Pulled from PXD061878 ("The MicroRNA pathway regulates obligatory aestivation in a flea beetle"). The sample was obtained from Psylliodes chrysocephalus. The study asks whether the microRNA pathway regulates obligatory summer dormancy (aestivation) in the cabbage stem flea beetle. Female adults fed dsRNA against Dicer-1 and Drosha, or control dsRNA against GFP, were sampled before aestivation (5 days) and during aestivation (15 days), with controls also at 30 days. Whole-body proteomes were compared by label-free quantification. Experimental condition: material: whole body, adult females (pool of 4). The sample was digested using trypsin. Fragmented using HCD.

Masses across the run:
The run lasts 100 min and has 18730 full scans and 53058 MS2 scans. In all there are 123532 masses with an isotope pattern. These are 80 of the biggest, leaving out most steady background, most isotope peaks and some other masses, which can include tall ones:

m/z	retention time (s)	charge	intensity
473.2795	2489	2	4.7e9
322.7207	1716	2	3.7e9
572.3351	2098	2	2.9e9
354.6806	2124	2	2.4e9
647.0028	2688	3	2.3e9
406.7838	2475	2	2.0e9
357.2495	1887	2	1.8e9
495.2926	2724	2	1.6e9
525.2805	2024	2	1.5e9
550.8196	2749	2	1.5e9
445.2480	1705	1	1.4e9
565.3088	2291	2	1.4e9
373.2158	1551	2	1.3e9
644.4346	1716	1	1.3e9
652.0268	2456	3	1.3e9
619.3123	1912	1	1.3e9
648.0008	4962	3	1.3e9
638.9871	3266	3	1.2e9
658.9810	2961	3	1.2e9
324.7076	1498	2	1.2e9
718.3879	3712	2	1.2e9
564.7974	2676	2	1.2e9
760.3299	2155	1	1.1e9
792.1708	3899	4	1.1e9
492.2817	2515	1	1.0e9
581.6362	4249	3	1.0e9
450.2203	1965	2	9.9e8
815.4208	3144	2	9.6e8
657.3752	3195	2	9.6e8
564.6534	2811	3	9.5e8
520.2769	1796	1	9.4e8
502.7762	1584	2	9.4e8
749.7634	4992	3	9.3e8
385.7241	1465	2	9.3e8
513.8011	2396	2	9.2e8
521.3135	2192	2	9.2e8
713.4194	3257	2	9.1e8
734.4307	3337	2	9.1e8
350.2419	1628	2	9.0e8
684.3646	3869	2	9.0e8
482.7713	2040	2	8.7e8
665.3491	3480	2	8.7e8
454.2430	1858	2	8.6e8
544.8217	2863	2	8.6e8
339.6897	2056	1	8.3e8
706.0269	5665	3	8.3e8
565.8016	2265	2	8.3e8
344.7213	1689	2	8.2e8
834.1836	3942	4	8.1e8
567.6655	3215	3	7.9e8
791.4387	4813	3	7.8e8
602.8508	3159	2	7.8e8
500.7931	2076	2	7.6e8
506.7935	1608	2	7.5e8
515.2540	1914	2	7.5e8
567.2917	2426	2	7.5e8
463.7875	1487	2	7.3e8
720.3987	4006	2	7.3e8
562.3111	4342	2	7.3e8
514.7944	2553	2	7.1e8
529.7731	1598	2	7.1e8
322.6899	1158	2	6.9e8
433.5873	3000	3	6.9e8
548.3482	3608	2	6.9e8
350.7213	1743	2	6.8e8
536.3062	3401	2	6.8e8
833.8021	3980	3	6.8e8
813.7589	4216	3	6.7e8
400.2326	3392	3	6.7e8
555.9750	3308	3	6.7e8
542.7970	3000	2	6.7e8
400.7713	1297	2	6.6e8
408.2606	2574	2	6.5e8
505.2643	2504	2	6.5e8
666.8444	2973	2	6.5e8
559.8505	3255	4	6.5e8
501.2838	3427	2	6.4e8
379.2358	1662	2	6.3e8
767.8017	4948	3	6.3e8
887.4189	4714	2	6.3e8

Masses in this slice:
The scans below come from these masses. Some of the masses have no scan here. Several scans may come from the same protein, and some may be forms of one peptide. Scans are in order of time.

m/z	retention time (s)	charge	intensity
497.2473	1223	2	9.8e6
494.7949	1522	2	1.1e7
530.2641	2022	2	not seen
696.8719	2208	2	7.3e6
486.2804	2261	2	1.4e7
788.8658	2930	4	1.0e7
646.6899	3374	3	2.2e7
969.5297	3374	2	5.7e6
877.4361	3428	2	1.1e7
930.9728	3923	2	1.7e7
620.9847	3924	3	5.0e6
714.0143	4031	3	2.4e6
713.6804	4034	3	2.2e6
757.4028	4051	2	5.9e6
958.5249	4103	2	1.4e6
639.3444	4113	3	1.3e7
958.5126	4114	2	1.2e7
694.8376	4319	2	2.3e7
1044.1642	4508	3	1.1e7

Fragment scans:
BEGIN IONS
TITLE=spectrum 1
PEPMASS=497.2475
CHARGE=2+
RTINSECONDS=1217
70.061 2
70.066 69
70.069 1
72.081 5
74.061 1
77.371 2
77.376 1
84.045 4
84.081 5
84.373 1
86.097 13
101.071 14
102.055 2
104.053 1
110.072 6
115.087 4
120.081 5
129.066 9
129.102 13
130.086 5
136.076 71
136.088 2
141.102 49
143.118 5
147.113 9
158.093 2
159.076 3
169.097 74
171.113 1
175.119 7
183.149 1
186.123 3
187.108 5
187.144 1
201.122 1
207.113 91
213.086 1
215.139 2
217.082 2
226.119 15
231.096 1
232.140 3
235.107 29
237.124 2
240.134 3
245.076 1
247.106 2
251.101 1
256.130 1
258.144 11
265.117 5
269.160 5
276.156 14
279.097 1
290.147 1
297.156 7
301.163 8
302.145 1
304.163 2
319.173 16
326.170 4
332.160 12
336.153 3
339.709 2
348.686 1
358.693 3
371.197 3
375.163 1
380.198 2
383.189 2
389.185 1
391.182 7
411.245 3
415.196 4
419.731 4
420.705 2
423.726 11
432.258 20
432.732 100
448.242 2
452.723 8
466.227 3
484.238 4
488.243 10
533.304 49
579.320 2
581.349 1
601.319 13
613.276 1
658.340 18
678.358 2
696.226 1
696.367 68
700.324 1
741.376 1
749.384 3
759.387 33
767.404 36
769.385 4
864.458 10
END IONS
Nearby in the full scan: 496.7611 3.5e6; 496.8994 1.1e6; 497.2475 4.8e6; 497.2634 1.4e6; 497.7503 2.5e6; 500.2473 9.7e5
Sequence: AYTGPLDEK [99%]
Source protein: E1 ubiquitin-activating enzyme (PSYICH_LOCUS677, A0A9P0CED6)
Peak identities: y1 147.113 | y2 276.156 | y3 391.182 | y5 601.319 | y5^2 301.163 | y6 658.340 | y7 759.387 | y7^2 380.198 | b2 235.107 | b3 336.153 | y1-H2O 129.102 | y1-NH3 130.086 | y2-H2O 258.144 | y7-H2O 741.376 | y7-H2O^2 371.197 | y8-H2O^2 452.723 | b4-H2O 375.163 | b7-H2O 700.324 | a2 207.113 | precursor-H2O^2 488.243 | int TGP 256.130 | int PLD 326.170 | int GPLD 383.189 | imm P 70.066 | imm T 74.061 | imm E-H2O 84.045 | imm K-NH3 84.081 | imm L/I 86.097 | imm E 102.055 | imm Y 136.076
Probably co-isolated: GAPAYTISGR (2+), giving b2 129.066 | y1 175.119 | b3 226.119 | y2 232.140 | b4 297.156 | y3 319.173 | y4 432.258 | y5 533.304 | y6 696.367 | y7 767.404 | y8 864.458

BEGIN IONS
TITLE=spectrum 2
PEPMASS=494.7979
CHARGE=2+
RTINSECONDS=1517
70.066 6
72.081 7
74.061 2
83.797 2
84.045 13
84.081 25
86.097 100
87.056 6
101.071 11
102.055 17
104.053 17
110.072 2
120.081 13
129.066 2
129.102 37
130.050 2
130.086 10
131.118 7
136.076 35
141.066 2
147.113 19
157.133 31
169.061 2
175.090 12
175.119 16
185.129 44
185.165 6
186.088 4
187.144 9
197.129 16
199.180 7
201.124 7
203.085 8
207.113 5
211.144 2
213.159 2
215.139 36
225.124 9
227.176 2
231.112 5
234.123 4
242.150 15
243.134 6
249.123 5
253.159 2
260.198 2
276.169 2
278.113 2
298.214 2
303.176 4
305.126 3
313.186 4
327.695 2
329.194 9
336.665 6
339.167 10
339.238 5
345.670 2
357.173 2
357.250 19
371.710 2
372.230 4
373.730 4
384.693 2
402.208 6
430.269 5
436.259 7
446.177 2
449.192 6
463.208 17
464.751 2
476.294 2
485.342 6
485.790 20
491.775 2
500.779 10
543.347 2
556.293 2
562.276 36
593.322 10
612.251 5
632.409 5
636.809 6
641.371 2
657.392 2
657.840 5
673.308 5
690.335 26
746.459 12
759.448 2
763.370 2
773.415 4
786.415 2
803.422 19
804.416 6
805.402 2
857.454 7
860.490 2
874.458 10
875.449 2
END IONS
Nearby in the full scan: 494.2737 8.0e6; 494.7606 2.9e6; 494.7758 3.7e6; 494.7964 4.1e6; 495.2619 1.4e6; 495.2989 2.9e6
Sequence: ELNFKPLK [90%]
Source protein: E1 ubiquitin-activating enzyme (PSYICH_LOCUS677, A0A9P0CED6)
Peak identities: y1 147.113 | y2 260.198 | y3 357.250 | y4 485.342 | y5 632.409 | y6 746.459 | y6^2 373.730 | y7^2 430.269 | b2 243.134 | b3 357.173 | y1-H2O 129.102 | y1-NH3 130.086 | y3-H2O 339.238 | b2-H2O 225.124 | b3-H2O 339.167 | a1 102.055 | a2 215.139 | precursor-H2O^2 485.790 | imm P 70.066 | imm E-H2O 84.045 | imm K-NH3 84.081 | imm L/I 86.097 | imm N 87.056 | imm F 120.081
Probably co-isolated: LALQVC[+57.0215]QR (2+), giving y1 175.119 | b2 185.129 | b3 298.214 | y2 303.176 | y3 463.208 | y4 562.276 | y5 690.335 | y6 803.422 | y7 874.458

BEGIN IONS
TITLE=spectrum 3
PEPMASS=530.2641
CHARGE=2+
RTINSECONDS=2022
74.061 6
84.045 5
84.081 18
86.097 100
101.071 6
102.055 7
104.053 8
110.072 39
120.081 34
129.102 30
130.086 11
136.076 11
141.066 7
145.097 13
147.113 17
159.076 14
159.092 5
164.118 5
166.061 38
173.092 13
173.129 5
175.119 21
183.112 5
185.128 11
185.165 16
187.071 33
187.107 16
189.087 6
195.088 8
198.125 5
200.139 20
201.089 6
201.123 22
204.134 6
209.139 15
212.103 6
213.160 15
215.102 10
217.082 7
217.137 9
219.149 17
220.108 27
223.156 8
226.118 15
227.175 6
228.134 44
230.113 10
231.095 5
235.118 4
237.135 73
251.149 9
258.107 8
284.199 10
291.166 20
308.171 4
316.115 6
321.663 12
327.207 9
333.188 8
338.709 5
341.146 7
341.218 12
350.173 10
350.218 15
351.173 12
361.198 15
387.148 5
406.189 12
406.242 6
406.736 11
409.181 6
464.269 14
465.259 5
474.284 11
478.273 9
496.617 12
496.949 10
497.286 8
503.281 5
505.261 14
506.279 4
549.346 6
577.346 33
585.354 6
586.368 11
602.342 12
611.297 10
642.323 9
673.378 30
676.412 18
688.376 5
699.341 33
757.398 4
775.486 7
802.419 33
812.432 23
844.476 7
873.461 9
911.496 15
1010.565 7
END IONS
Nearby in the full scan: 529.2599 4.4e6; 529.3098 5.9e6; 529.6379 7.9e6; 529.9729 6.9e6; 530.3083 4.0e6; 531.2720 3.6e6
Sequence: unknown

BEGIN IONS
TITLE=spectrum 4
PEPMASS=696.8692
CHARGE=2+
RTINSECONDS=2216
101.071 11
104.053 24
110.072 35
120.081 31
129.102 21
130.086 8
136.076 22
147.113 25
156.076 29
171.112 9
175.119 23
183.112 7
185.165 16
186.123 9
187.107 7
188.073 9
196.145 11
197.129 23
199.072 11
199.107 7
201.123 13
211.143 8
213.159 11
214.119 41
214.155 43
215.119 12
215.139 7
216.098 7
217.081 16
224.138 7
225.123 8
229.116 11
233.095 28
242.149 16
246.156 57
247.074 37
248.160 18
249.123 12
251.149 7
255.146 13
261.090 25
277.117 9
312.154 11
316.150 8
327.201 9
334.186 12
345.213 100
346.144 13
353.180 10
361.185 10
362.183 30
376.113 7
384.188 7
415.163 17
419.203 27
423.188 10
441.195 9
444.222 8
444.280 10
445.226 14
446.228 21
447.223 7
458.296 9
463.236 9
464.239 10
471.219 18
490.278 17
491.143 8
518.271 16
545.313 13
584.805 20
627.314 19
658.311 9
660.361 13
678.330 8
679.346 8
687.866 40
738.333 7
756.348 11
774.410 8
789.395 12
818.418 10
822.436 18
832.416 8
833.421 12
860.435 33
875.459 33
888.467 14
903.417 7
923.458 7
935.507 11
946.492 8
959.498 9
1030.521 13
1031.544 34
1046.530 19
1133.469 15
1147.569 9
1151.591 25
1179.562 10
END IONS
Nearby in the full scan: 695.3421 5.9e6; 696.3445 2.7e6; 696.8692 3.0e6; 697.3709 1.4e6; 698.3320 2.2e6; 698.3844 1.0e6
Sequence: QLSELNTYVPTK [99%]
Source protein: E1 ubiquitin-activating enzyme (PSYICH_LOCUS677, A0A9P0CED6)
Peak identities: y1 147.113 | y2 248.160 | y3 345.213 | y4 444.280 | y7 822.436 | y10 1151.591 | b2 242.149 | y1-H2O 129.102 | y1-NH3 130.086 | y3-H2O 327.201 | b2-H2O 224.138 | b2-NH3 225.123 | b3-NH3 312.154 | b4-NH3 441.195 | b9-H2O 1030.521 | a1 101.071 | a2 214.155 | precursor-H2O^2 687.866 | imm Y 136.076

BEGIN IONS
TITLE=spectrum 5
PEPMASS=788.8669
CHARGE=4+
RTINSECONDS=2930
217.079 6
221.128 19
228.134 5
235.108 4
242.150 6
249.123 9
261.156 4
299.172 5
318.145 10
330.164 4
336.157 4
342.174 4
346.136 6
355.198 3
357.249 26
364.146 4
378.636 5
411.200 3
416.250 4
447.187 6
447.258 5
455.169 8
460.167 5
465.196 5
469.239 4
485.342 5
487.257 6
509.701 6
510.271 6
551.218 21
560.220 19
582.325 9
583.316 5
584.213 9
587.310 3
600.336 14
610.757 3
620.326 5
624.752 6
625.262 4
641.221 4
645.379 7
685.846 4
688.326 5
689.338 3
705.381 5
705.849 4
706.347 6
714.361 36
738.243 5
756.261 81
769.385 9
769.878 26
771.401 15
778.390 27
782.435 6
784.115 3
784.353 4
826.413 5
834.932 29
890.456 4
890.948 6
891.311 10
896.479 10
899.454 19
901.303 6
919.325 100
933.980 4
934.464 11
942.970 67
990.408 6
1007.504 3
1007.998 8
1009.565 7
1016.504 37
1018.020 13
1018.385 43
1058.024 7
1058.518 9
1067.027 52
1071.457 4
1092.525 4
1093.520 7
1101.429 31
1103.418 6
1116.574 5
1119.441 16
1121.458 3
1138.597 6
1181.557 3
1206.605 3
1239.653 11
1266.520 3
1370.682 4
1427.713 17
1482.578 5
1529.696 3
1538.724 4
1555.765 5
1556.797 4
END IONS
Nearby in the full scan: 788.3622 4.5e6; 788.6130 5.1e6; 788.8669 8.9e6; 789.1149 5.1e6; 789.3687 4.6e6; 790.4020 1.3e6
Sequence: HGMEEGDYVTFSEIQGMTELNHC[+57.0215]KPIK isolated at M+2 [99%]
Source protein: E1 ubiquitin-activating enzyme (PSYICH_LOCUS677, A0A9P0CED6)
Peak identities: y3 357.249 | y4 485.342 | y5 645.379 | y6 782.435 | y7 896.479 | y8 1009.565 | y9 1138.597 | y10 1239.653 | y10^2 620.326 | y11 1370.682 | y11^2 685.846 | y12 1427.713 | y12^2 714.361 | y13 1555.765 | y13^2 778.390 | y14^2 834.932 | y15^2 899.454 | y16^2 942.970 | y17^2 1016.504 | y18^2 1067.027 | y19^2 1116.574 | b4 455.169 | b5 584.213 | b7 756.261 | b7^2 378.636 | b8 919.325 | b8^2 460.167 | b9 1018.385 | b9^2 509.701 | b10 1119.441 | b10^2 560.220 | b11 1266.520 | b13 1482.578 | b19^2 1071.457 | y12-NH3^2 705.849 | y13-H2O^2 769.385 | y13-NH3^2 769.878 | y14-NH3^2 826.413 | y15-H2O^2 890.456 | y15-NH3^2 890.948 | y16-NH3^2 934.464 | y17-H2O^2 1007.504 | y17-NH3^2 1007.998 | y18-H2O^2 1058.024 | y18-NH3^2 1058.518 | b7-H2O 738.243 | b8-H2O 901.303 | b10-H2O 1101.429 | b10-H2O^2 551.218 | b11-H2O^2 624.752 | precursor-NH3^4 784.115 | int TF-CO 221.128 | int LN 228.134 | int FS 235.108 | int IQ 242.150 | int TF 249.123 | int IQG 299.172 | int TFS-H2O 318.145 | int SEI 330.164 | int TFS 336.157 | int TFSE 465.196 | y12-NH3^2 13C 706.347

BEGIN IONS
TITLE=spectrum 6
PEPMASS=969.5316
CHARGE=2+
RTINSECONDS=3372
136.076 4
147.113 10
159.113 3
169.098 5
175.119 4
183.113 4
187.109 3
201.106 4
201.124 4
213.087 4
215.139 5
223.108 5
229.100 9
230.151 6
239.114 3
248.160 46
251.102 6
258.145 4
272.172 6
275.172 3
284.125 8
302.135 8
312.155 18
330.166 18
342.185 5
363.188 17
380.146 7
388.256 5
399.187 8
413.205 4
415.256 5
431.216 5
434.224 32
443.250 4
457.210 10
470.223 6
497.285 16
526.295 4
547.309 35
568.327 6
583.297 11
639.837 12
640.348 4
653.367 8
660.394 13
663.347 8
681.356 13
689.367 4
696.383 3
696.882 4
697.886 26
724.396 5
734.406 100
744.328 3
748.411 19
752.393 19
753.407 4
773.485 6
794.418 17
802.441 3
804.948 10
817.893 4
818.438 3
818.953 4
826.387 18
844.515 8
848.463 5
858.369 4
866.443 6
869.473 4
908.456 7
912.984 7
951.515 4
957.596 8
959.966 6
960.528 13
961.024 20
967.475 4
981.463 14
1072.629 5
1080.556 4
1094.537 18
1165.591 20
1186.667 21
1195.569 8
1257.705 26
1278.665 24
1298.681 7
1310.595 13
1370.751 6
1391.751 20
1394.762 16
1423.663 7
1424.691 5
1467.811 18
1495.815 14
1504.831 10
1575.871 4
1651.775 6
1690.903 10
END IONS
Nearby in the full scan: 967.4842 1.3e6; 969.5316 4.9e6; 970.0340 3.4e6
Sequence: ISEITHANDIALIIADTK [99%]
Source protein: E1 ubiquitin-activating enzyme (PSYICH_LOCUS677, A0A9P0CED6)
Peak identities: y1 147.113 | y2 248.160 | y3 363.188 | y4 434.224 | y5 547.309 | y6 660.394 | y7 773.485 | y8 844.515 | y9 957.596 | y10 1072.629 | y11 1186.667 | y12 1257.705 | y13 1394.762 | y13^2 697.886 | y14 1495.815 | y14^2 748.411 | y15^2 804.948 | y16^2 869.473 | y17^2 912.984 | b2 201.124 | b3 330.166 | b4 443.250 | b6 681.356 | b7 752.393 | b8 866.443 | b9 981.463 | b10 1094.537 | b11 1165.591 | b11^2 583.297 | b12 1278.665 | b12^2 639.837 | b13 1391.751 | b13^2 696.383 | b14 1504.831 | b15 1575.871 | b16 1690.903 | y2-H2O 230.151 | y13-NH3^2 689.367 | b2-H2O 183.113 | b3-H2O 312.155 | b6-H2O 663.347 | a4 415.256 | a7 724.396 | precursor-H2O^2 960.528 | precursor-NH3^2 961.024 | int IT 215.139 | int TH 239.114 | int SEIT 431.216 | b13^2 13C 696.882

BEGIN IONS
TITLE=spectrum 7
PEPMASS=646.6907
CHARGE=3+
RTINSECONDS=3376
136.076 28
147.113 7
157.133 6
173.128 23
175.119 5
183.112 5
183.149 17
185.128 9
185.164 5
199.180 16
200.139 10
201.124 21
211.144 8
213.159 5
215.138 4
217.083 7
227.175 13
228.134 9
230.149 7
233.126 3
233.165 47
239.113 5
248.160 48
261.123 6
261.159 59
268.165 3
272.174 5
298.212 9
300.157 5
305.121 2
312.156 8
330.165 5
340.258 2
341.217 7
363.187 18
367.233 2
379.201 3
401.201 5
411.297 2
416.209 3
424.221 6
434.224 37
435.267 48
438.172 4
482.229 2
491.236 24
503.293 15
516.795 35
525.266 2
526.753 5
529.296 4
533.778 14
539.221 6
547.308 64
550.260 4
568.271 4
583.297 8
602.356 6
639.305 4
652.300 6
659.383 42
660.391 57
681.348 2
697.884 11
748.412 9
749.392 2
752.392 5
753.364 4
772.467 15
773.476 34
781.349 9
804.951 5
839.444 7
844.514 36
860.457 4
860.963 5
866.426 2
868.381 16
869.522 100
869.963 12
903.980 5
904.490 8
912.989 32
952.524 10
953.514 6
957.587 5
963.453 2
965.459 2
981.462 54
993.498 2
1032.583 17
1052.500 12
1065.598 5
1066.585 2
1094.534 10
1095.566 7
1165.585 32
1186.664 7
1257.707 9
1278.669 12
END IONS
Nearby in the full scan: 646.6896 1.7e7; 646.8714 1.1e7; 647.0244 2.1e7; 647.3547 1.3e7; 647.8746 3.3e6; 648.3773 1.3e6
Same neutral mass as scan 6, at another charge and at about the same time. The peaks in common include that scan's y7, y8, y11, y12, y13^2, y14^2, y15^2 and y17^2.
Sequence: ISEITHANDIALIIADTK [99%]
Source protein: E1 ubiquitin-activating enzyme (PSYICH_LOCUS677, A0A9P0CED6)
Peak identities: y1 147.113 | y2 248.160 | y3 363.187 | y4 434.224 | y5 547.308 | y6 660.391 | y7 773.476 | y8 844.514 | y11 1186.664 | y12 1257.707 | y13^2 697.884 | y14^2 748.412 | y15^2 804.951 | y17^2 912.989 | b2 201.124 | b3 330.165 | b7 752.392 | b9 981.462 | b9^2 491.236 | b11 1165.585 | b11^2 583.297 | b12 1278.669 | y2-H2O 230.149 | y4-H2O 416.209 | y5-H2O 529.296 | y16-NH3^2 860.963 | y17-H2O^2 903.980 | b2-H2O 183.112 | b3-H2O 312.156 | b9-H2O 963.453 | b9-H2O^2 482.229 | a2 173.128 | int IA-CO 157.133 | int IA 185.128 | int LI-CO 199.180 | int IT 215.138 | int SE 217.083 | int LI 227.175 | int TH 239.113 | int IAL 298.212 | int DIA 300.157 | int LII 340.258 | int IADT 401.201 | int IALI 411.297 | int HAND 438.172
Probably co-isolated: FLYPIGVSAVAR (2+), giving y1 175.119 | b2 261.159 | b3 424.221 | y5 503.293 | y7 659.383 | y8 772.467 | y9 869.522 | y10 1032.583

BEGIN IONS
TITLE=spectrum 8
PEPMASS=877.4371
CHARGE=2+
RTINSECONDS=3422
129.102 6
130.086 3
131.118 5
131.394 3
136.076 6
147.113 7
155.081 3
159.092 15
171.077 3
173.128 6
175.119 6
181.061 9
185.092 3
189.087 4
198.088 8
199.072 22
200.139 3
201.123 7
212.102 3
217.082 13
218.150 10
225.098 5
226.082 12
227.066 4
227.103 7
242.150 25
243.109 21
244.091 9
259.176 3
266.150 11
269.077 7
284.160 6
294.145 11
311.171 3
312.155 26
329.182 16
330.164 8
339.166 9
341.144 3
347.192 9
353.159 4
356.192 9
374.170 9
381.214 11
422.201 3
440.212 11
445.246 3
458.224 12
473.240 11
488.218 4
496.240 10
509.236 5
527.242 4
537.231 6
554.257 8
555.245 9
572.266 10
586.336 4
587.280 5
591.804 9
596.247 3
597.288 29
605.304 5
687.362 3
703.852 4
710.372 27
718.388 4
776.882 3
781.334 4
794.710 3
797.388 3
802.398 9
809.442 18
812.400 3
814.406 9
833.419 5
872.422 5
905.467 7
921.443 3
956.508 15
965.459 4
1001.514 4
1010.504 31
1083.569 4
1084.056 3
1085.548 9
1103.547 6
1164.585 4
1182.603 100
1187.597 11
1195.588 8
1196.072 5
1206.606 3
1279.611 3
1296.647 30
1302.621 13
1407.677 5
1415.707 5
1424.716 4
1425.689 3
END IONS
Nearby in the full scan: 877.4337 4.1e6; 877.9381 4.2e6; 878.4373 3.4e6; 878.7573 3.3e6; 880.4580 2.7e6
Sequence: ESLQNPEFVITDYAK [99%]
Source protein: E1 ubiquitin-activating enzyme (PSYICH_LOCUS677, A0A9P0CED6)
Peak identities: y1 147.113 | y2 218.150 | y3 381.214 | y4 496.240 | y5 597.288 | y6 710.372 | y7 809.442 | y8 956.508 | y9 1085.548 | y10 1182.603 | y10^2 591.804 | y11 1296.647 | y12 1424.716 | b2 217.082 | b3 330.164 | b4 458.224 | b5 572.266 | y1-H2O 129.102 | y1-NH3 130.086 | y2-H2O 200.139 | y2-NH3 201.123 | y10-H2O 1164.585 | y11-NH3 1279.611 | y12-NH3 1407.677 | y12-H2O^2 703.852 | b2-H2O 199.072 | b3-H2O 312.155 | b4-H2O 440.212 | b5-H2O 554.257 | b5-NH3 555.245 | b7-NH3 781.334 | a2 189.087 | int NP 212.102 | int PE 227.103 | int LQ 242.150 | int QN 243.109 | int SLQ-H2O 311.171 | int SLQ 329.182 | int NPE 341.144 | int LQN 356.192 | int PEF 374.170 | int PEFV 473.240 | imm Y 136.076

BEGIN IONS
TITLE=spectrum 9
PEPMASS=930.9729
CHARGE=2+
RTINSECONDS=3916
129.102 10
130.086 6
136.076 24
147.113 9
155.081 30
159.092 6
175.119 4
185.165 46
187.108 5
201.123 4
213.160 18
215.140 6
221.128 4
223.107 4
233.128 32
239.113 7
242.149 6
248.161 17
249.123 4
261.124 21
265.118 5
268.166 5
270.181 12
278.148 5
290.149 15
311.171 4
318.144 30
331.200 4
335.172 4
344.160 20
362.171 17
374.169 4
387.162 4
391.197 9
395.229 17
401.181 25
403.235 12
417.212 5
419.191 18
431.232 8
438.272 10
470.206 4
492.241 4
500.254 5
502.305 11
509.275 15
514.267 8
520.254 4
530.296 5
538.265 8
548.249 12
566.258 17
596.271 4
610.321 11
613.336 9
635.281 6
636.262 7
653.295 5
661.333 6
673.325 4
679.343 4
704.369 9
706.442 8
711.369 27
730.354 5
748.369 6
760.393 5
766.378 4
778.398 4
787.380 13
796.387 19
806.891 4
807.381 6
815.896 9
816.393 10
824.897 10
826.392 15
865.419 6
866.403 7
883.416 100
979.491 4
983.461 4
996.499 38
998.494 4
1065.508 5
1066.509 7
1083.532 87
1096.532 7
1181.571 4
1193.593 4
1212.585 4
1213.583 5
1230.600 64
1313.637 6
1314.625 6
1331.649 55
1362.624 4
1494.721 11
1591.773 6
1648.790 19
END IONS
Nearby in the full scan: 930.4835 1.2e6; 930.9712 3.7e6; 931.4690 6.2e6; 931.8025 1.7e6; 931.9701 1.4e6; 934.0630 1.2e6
Sequence: VLGPYTFSIGDTTNFTK [99%]
Source protein: E1 ubiquitin-activating enzyme (PSYICH_LOCUS677, A0A9P0CED6)
Peak identities: y1 147.113 | y2 248.161 | y3 395.229 | y4 509.275 | y5 610.321 | y6 711.369 | y7 826.392 | y8 883.416 | y9 996.499 | y10 1083.532 | y11 1230.600 | y12 1331.649 | y13 1494.721 | y14 1591.773 | y14^2 796.387 | y15 1648.790 | y15^2 824.897 | b2 213.160 | b3 270.181 | b5 530.296 | y1-H2O 129.102 | y1-NH3 130.086 | y4-NH3 492.241 | y10-NH3 1066.509 | y11-H2O 1212.585 | y11-NH3 1213.583 | y12-H2O 1313.637 | y12-NH3 1314.625 | y14-H2O^2 787.380 | y15-H2O^2 815.896 | b6-H2O 613.336 | a2 185.165 | a5 502.305 | int GP 155.081 | int SI 201.123 | int TF-CO 221.128 | int PY-CO 233.128 | int TF 249.123 | int PY 261.124 | int YT 265.118 | int LGP 268.166 | int GPY 318.144 | int PYT-H2O 344.160 | int PYT 362.171 | int GPYT 419.191 | int LGPY 431.232 | int PYTFS 596.271 | imm Y 136.076 | y15-H2O^2 13C 816.393

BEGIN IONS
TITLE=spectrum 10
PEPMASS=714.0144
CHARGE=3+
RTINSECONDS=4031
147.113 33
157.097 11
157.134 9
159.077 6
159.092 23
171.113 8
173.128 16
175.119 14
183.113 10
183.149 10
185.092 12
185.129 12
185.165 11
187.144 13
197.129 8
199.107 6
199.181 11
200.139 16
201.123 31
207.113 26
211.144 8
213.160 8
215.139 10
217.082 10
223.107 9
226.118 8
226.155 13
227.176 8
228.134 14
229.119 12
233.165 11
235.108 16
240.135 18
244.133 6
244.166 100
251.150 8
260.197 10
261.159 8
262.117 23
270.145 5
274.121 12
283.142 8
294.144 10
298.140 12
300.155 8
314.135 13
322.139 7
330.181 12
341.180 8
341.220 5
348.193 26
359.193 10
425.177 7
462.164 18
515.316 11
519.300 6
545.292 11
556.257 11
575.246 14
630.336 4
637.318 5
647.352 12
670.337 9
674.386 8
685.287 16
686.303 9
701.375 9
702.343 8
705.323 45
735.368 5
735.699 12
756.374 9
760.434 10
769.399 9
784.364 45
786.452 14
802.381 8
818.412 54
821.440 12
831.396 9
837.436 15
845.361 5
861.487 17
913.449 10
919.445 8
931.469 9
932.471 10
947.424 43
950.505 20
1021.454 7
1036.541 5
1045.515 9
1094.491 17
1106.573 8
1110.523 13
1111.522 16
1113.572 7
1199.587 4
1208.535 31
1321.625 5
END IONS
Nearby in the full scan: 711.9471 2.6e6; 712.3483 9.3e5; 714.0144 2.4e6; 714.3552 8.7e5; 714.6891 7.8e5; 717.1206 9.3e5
Sequence: AFEHAEVYFNILC[+57.0215]SVDPK isolated at M+1 [99%]
Source protein: Polysaccharide biosynthesis domain-containing protein (PSYICH_LOCUS10423, A0A9P0GGT4)
Peak identities: y1 147.113 | y2 244.166 | y3 359.193 | y5 545.292 | y6 705.323 | y7 818.412 | b5 556.257 | b6 685.287 | b7 784.364 | b8 947.424 | b9 1094.491 | b10 1208.535 | b11 1321.625 | y2-H2O 226.155 | y3-H2O 341.180 | int AEV 300.155 | int NIL 341.220 | int C[+57.0215]SVD 462.164

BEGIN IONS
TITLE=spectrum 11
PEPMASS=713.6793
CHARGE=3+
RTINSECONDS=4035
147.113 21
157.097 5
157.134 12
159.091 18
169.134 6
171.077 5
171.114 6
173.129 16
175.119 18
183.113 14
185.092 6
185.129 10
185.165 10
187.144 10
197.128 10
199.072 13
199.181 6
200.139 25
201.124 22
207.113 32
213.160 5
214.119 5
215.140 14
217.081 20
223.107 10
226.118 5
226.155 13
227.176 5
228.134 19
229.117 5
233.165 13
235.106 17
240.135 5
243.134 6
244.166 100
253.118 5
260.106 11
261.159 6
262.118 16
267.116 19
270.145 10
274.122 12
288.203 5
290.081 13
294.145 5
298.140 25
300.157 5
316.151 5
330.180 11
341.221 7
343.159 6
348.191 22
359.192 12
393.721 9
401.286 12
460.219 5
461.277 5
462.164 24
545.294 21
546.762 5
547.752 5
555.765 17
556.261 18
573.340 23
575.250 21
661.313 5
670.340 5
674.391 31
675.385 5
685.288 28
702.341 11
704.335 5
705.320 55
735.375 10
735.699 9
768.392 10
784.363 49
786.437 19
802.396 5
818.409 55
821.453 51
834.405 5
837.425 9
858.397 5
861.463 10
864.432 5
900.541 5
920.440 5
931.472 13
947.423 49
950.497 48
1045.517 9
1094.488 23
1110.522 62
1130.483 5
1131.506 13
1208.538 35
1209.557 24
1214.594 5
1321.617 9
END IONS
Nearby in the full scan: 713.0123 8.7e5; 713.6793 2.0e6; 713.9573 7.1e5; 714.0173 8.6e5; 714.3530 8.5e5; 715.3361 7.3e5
Sequence: AFEHAEVYFNILC[+57.0215]SVDPK [99%]
Source protein: Polysaccharide biosynthesis domain-containing protein (PSYICH_LOCUS10423, A0A9P0GGT4)
Peak identities: y1 147.113 | y2 244.166 | y3 359.192 | y5 545.294 | y6 705.320 | y7 818.409 | b5 556.261 | b6 685.288 | b7 784.363 | b8 947.423 | b9 1094.488 | b9^2 547.752 | b10 1208.538 | b11 1321.617 | b11^2 661.313 | y2-H2O 226.155 | int AEV 300.157 | int NIL 341.221 | int LC[+57.0215]SV 460.219 | int C[+57.0215]SVD 462.164

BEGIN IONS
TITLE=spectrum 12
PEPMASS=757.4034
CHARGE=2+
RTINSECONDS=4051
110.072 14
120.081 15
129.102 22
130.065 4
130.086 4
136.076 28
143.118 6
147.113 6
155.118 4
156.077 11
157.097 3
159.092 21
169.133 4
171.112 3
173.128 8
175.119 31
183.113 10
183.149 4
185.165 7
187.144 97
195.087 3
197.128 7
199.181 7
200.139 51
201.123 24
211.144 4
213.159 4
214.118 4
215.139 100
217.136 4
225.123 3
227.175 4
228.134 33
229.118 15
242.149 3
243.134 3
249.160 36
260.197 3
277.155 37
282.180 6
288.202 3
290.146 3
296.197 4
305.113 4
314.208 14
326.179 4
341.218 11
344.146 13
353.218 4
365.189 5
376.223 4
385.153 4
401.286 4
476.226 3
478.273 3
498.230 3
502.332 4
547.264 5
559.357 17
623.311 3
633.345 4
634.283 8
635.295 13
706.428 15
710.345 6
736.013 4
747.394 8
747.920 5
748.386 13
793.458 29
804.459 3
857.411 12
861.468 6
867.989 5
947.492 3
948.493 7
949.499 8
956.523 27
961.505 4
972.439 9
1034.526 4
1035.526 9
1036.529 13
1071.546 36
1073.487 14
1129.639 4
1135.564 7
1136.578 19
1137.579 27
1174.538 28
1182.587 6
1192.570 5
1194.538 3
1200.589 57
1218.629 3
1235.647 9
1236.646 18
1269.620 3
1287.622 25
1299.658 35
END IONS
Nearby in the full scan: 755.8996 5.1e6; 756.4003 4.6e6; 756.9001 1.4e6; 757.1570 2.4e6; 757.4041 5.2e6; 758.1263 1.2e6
Sequence: TLVEDYSFGTLLR [90%]
Source protein: Polysaccharide biosynthesis domain-containing protein (PSYICH_LOCUS10423, A0A9P0GGT4)
Peak identities: y1 175.119 | y2 288.202 | y3 401.286 | y4 502.332 | y5 559.357 | y6 706.428 | y7 793.458 | y8 956.523 | y9 1071.546 | y10 1200.589 | y11 1299.658 | b2 215.139 | b3 314.208 | y10-H2O 1182.587 | b2-H2O 197.128 | b3-H2O 296.197 | a2 187.144 | int LV-CO 185.165 | int LL-CO 199.181 | int VE-CO 201.123 | int LV 213.159 | int LL 227.175 | int VE 229.118 | int VED 344.146 | imm F 120.081 | imm Y 136.076
Probably co-isolated: LYVTSSLLSAWDR (2+), giving b2 277.155 | y2 290.146 | b3 376.223 | y3 476.226 | y4 547.264 | y8 947.492 | y9 1034.526

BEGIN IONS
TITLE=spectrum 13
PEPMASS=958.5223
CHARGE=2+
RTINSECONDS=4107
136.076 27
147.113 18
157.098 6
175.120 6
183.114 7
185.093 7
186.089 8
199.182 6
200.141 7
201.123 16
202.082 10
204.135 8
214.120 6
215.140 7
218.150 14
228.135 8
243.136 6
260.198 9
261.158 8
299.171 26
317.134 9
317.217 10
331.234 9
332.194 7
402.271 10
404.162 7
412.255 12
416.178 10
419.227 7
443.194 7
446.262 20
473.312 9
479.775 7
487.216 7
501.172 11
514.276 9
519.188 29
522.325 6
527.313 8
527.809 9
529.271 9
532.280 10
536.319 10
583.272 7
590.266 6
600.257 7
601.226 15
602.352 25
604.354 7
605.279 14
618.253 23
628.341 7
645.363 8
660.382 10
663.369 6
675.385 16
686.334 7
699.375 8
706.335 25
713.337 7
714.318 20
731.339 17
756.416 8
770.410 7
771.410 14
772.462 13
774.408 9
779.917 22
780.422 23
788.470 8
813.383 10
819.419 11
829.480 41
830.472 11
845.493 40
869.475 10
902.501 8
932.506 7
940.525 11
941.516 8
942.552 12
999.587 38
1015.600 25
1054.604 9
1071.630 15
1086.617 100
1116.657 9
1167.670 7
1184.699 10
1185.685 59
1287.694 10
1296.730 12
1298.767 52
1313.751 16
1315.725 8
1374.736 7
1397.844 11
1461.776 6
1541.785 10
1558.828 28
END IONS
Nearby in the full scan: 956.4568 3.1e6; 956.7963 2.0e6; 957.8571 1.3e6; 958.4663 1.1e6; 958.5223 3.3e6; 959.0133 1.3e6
Sequence: MANSDVLVSGLGGLGVEVAK [90%]
Source protein: E1 ubiquitin-activating enzyme (PSYICH_LOCUS677, A0A9P0CED6)
Peak identities: y1 147.113 | y2 218.150 | y3 317.217 | y4 446.262 | y6 602.352 | y8 772.462 | y9 829.480 | y10 942.552 | y11 999.587 | y12 1086.617 | y13 1185.685 | y14 1298.767 | y15 1397.844 | b4 404.162 | b5 519.188 | b6 618.253 | b7 731.339 | y2-H2O 200.141 | y2-NH3 201.123 | y5-H2O 527.313 | y13-H2O 1167.670 | b5-H2O 501.172 | b6-NH3 601.226 | b7-H2O 713.337 | b7-NH3 714.318 | b8-NH3 813.383 | int GV 157.098 | int AN 186.089 | int NS 202.082 | int GLG 228.135 | int NSDV 416.178

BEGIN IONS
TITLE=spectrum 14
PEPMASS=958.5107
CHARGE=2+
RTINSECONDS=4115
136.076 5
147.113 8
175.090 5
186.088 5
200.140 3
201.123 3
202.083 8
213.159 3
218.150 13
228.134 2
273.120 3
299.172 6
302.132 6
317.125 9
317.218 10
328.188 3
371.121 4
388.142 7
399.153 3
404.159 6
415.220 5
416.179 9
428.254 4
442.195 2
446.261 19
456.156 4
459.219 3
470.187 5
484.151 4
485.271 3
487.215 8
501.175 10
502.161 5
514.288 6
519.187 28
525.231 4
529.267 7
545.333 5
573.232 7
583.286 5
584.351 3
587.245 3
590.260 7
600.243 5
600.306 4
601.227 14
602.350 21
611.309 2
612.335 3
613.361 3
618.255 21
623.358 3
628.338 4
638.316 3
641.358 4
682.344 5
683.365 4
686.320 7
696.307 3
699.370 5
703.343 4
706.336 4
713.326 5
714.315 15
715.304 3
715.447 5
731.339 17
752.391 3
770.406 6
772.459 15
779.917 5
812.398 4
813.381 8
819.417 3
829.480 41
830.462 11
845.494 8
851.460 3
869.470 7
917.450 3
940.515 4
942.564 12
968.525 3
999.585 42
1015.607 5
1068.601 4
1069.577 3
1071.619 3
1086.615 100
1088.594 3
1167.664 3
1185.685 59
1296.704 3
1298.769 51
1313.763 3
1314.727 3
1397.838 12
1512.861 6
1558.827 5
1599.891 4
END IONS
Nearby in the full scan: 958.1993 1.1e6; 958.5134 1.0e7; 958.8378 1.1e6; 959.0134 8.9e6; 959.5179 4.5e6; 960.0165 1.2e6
The same precursor as scan 13 and at about the same time. Recurring here: that scan's y8, y9, y10, y11, y12, y13, y14 and y15.
Sequence: MANSDVLVSGLGGLGVEVAK [99%]
Source protein: E1 ubiquitin-activating enzyme (PSYICH_LOCUS677, A0A9P0CED6)
Peak identities: y1 147.113 | y2 218.150 | y3 317.218 | y4 446.261 | y5 545.333 | y6 602.350 | y8 772.459 | y9 829.480 | y10 942.564 | y11 999.585 | y12 1086.615 | y13 1185.685 | y14 1298.769 | y15 1397.838 | y16 1512.861 | y17 1599.891 | b3 317.125 | b4 404.159 | b5 519.187 | b6 618.255 | b7 731.339 | b9 917.450 | y2-H2O 200.140 | y2-NH3 201.123 | y4-H2O 428.254 | y12-H2O 1068.601 | y12-NH3 1069.577 | y13-H2O 1167.664 | b5-H2O 501.175 | b5-NH3 502.161 | b6-H2O 600.243 | b6-NH3 601.227 | b7-H2O 713.326 | b7-NH3 714.315 | b8-H2O 812.398 | b8-NH3 813.381 | a2 175.090 | a6 590.260 | a7 703.343 | int AN 186.088 | int NS 202.083 | int VL 213.159 | int GLG 228.134 | int ANS 273.120 | int DVL 328.188 | int SDVL 415.220 | int NSDV 416.179

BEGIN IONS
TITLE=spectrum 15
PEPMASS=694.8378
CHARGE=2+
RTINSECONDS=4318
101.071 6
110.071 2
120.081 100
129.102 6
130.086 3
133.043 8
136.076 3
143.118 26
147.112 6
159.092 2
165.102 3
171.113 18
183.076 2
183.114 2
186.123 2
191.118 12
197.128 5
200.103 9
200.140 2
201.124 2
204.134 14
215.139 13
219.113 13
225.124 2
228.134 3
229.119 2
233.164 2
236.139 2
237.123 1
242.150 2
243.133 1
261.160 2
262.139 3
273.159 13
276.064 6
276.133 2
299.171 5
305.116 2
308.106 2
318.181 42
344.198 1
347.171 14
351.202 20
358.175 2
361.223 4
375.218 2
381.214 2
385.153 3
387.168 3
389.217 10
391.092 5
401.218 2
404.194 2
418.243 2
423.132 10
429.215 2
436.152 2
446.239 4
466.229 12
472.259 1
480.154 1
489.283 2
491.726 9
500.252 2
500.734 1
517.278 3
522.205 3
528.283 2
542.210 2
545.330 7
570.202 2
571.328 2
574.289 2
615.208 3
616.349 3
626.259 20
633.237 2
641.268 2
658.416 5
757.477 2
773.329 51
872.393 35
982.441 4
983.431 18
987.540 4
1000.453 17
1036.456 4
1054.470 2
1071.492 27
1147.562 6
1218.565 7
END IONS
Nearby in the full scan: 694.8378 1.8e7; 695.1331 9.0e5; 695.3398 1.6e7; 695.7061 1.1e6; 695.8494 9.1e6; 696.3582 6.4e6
Sequence: GLFAQVFC[+57.0215]DFGK [99%]
Source protein: E1 ubiquitin-activating enzyme (PSYICH_LOCUS677, A0A9P0CED6)
Peak identities: y1 147.112 | y2 204.134 | y3 351.202 | y4 466.229 | y5 626.259 | y6 773.329 | y6^2 387.168 | y7 872.393 | y8 1000.453 | y8^2 500.734 | y9 1071.492 | y10 1218.565 | b2 171.113 | b3 318.181 | b4 389.217 | b5 517.278 | b6 616.349 | y1-H2O 129.102 | y1-NH3 130.086 | y2-H2O 186.123 | y8-H2O 982.441 | y8-NH3 983.431 | y8-H2O^2 491.726 | y9-NH3 1054.470 | b5-NH3 500.252 | a2 143.118 | a4 361.223 | a5 489.283 | int FA-CO 191.118 | int AQ 200.103 | int QV-CO 200.140 | int FA 219.113 | int QV 228.134 | int LF-CO 233.164 | int LF 261.160 | int C[+57.0215]D 276.064 | int AQV 299.171 | int FC[+57.0215] 308.106 | int FAQ 347.171 | int FC[+57.0215]D 423.132 | int FAQV 446.239 | int C[+57.0215]DFG 480.154 | int VFC[+57.0215]D 522.205 | int FC[+57.0215]DF 570.202 | imm Q 101.071 | imm F 120.081 | imm C(cam) 133.043

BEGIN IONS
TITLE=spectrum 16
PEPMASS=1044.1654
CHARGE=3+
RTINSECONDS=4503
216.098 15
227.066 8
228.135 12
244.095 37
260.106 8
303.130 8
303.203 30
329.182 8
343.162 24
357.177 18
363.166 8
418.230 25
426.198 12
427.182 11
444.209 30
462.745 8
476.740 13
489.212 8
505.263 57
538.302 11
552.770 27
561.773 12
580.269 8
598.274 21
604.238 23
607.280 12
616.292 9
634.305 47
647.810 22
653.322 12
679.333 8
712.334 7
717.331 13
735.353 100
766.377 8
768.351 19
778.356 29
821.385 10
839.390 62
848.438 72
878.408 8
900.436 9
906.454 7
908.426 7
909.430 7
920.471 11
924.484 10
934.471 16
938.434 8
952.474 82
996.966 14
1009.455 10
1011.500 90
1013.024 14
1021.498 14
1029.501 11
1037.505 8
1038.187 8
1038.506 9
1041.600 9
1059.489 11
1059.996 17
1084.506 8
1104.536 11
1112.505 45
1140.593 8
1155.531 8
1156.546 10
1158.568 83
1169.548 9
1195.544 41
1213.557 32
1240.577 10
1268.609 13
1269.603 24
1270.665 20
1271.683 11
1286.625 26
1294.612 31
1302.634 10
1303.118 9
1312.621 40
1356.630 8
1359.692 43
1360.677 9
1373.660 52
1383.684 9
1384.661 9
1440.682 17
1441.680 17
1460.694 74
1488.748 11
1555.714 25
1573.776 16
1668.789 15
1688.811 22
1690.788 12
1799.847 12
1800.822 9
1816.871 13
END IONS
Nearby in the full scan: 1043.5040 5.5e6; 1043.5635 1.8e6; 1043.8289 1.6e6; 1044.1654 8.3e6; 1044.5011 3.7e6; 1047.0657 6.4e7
Sequence: SVTLHDDALC[+57.0215]TVQDLSSQFYLTESDVGK isolated at M+2 [99%]
Source protein: E1 ubiquitin-activating enzyme (PSYICH_LOCUS677, A0A9P0CED6)
Peak identities: y3 303.203 | y4 418.230 | y5 505.263 | y6 634.305 | y7 735.353 | y8 848.438 | y9 1011.500 | y10 1158.568 | y11 1286.625 | y12 1373.660 | y13 1460.694 | y14 1573.776 | y15 1688.811 | y16 1816.871 | b5 538.302 | b6 653.322 | b7 768.351 | b8 839.390 | b9 952.474 | b9^2 476.740 | b10 1112.505 | b11 1213.557 | b11^2 607.280 | b12 1312.621 | b13 1440.682 | b14 1555.714 | b14^2 778.356 | b15 1668.789 | b16^2 878.408 | b19^2 1059.489 | y6-H2O 616.292 | y11-H2O 1268.609 | y11-NH3 1269.603 | y12-NH3 1356.630 | y16-NH3 1799.847 | b8-H2O 821.385 | b9-H2O 934.471 | b11-H2O 1195.544 | b11-H2O^2 598.274 | b12-H2O 1294.612 | b12-H2O^2 647.810 | b13-NH3^2 712.334 | a9 924.484 | a10 1084.506 | int SQ 216.098 | int VQ 228.135 | int QD 244.095 | int SSQ 303.130 | int TVQ 329.182 | int VQD 343.162 | int QDL 357.177 | int SQF 363.166 | int TVQD 444.209 | int C[+57.0215]TVQ 489.212 | b19^2 13C 1059.996 | b13 13C 1441.680

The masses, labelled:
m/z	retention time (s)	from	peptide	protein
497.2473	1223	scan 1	AYTGPLDEK	E1 ubiquitin-activating enzyme (A0A9P0CED6)
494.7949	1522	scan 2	ELNFKPLK	E1 ubiquitin-activating enzyme (A0A9P0CED6)
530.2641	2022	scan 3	not assigned	-
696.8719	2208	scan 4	QLSELNTYVPTK	E1 ubiquitin-activating enzyme (A0A9P0CED6)
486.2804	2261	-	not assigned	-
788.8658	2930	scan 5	HGMEEGDYVTFSEIQGMTELNHC[+57.0215]KPIK isolated at M+2	E1 ubiquitin-activating enzyme (A0A9P0CED6)
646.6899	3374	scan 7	ISEITHANDIALIIADTK	E1 ubiquitin-activating enzyme (A0A9P0CED6)
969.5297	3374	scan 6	ISEITHANDIALIIADTK	E1 ubiquitin-activating enzyme (A0A9P0CED6)
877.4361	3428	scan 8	ESLQNPEFVITDYAK	E1 ubiquitin-activating enzyme (A0A9P0CED6)
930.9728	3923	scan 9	VLGPYTFSIGDTTNFTK	E1 ubiquitin-activating enzyme (A0A9P0CED6)
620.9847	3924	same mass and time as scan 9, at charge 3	VLGPYTFSIGDTTNFTK	E1 ubiquitin-activating enzyme (A0A9P0CED6)
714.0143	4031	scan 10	AFEHAEVYFNILC[+57.0215]SVDPK isolated at M+1	Polysaccharide biosynthesis domain-containing protein (A0A9P0GGT4)
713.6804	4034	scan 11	AFEHAEVYFNILC[+57.0215]SVDPK	Polysaccharide biosynthesis domain-containing protein (A0A9P0GGT4)
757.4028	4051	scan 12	TLVEDYSFGTLLR	Polysaccharide biosynthesis domain-containing protein (A0A9P0GGT4)
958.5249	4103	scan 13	MANSDVLVSGLGGLGVEVAK	E1 ubiquitin-activating enzyme (A0A9P0CED6)
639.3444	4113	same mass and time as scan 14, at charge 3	MANSDVLVSGLGGLGVEVAK	E1 ubiquitin-activating enzyme (A0A9P0CED6)
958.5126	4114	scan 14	MANSDVLVSGLGGLGVEVAK	E1 ubiquitin-activating enzyme (A0A9P0CED6)
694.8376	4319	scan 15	GLFAQVFC[+57.0215]DFGK	E1 ubiquitin-activating enzyme (A0A9P0CED6)
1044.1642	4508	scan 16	SVTLHDDALC[+57.0215]TVQDLSSQFYLTESDVGK isolated at M+2	E1 ubiquitin-activating enzyme (A0A9P0CED6)

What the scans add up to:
- Scans 1, 2, 4, 5, 6, 7, 8, 9, 13, 14, 15 and 16: 10 peptides of E1 ubiquitin-activating enzyme (PSYICH_LOCUS677, A0A9P0CED6). These scans cover residues 63-82, 91-118, 127-147, 168-197, 233-259, 262-278 and 293-315 of its 1041 residues.
- Scans 10, 11 and 12: 2 peptides of Polysaccharide biosynthesis domain-containing protein (PSYICH_LOCUS10423, A0A9P0GGT4). These scans cover residues 25-42 and 92-104 of its 154 residues.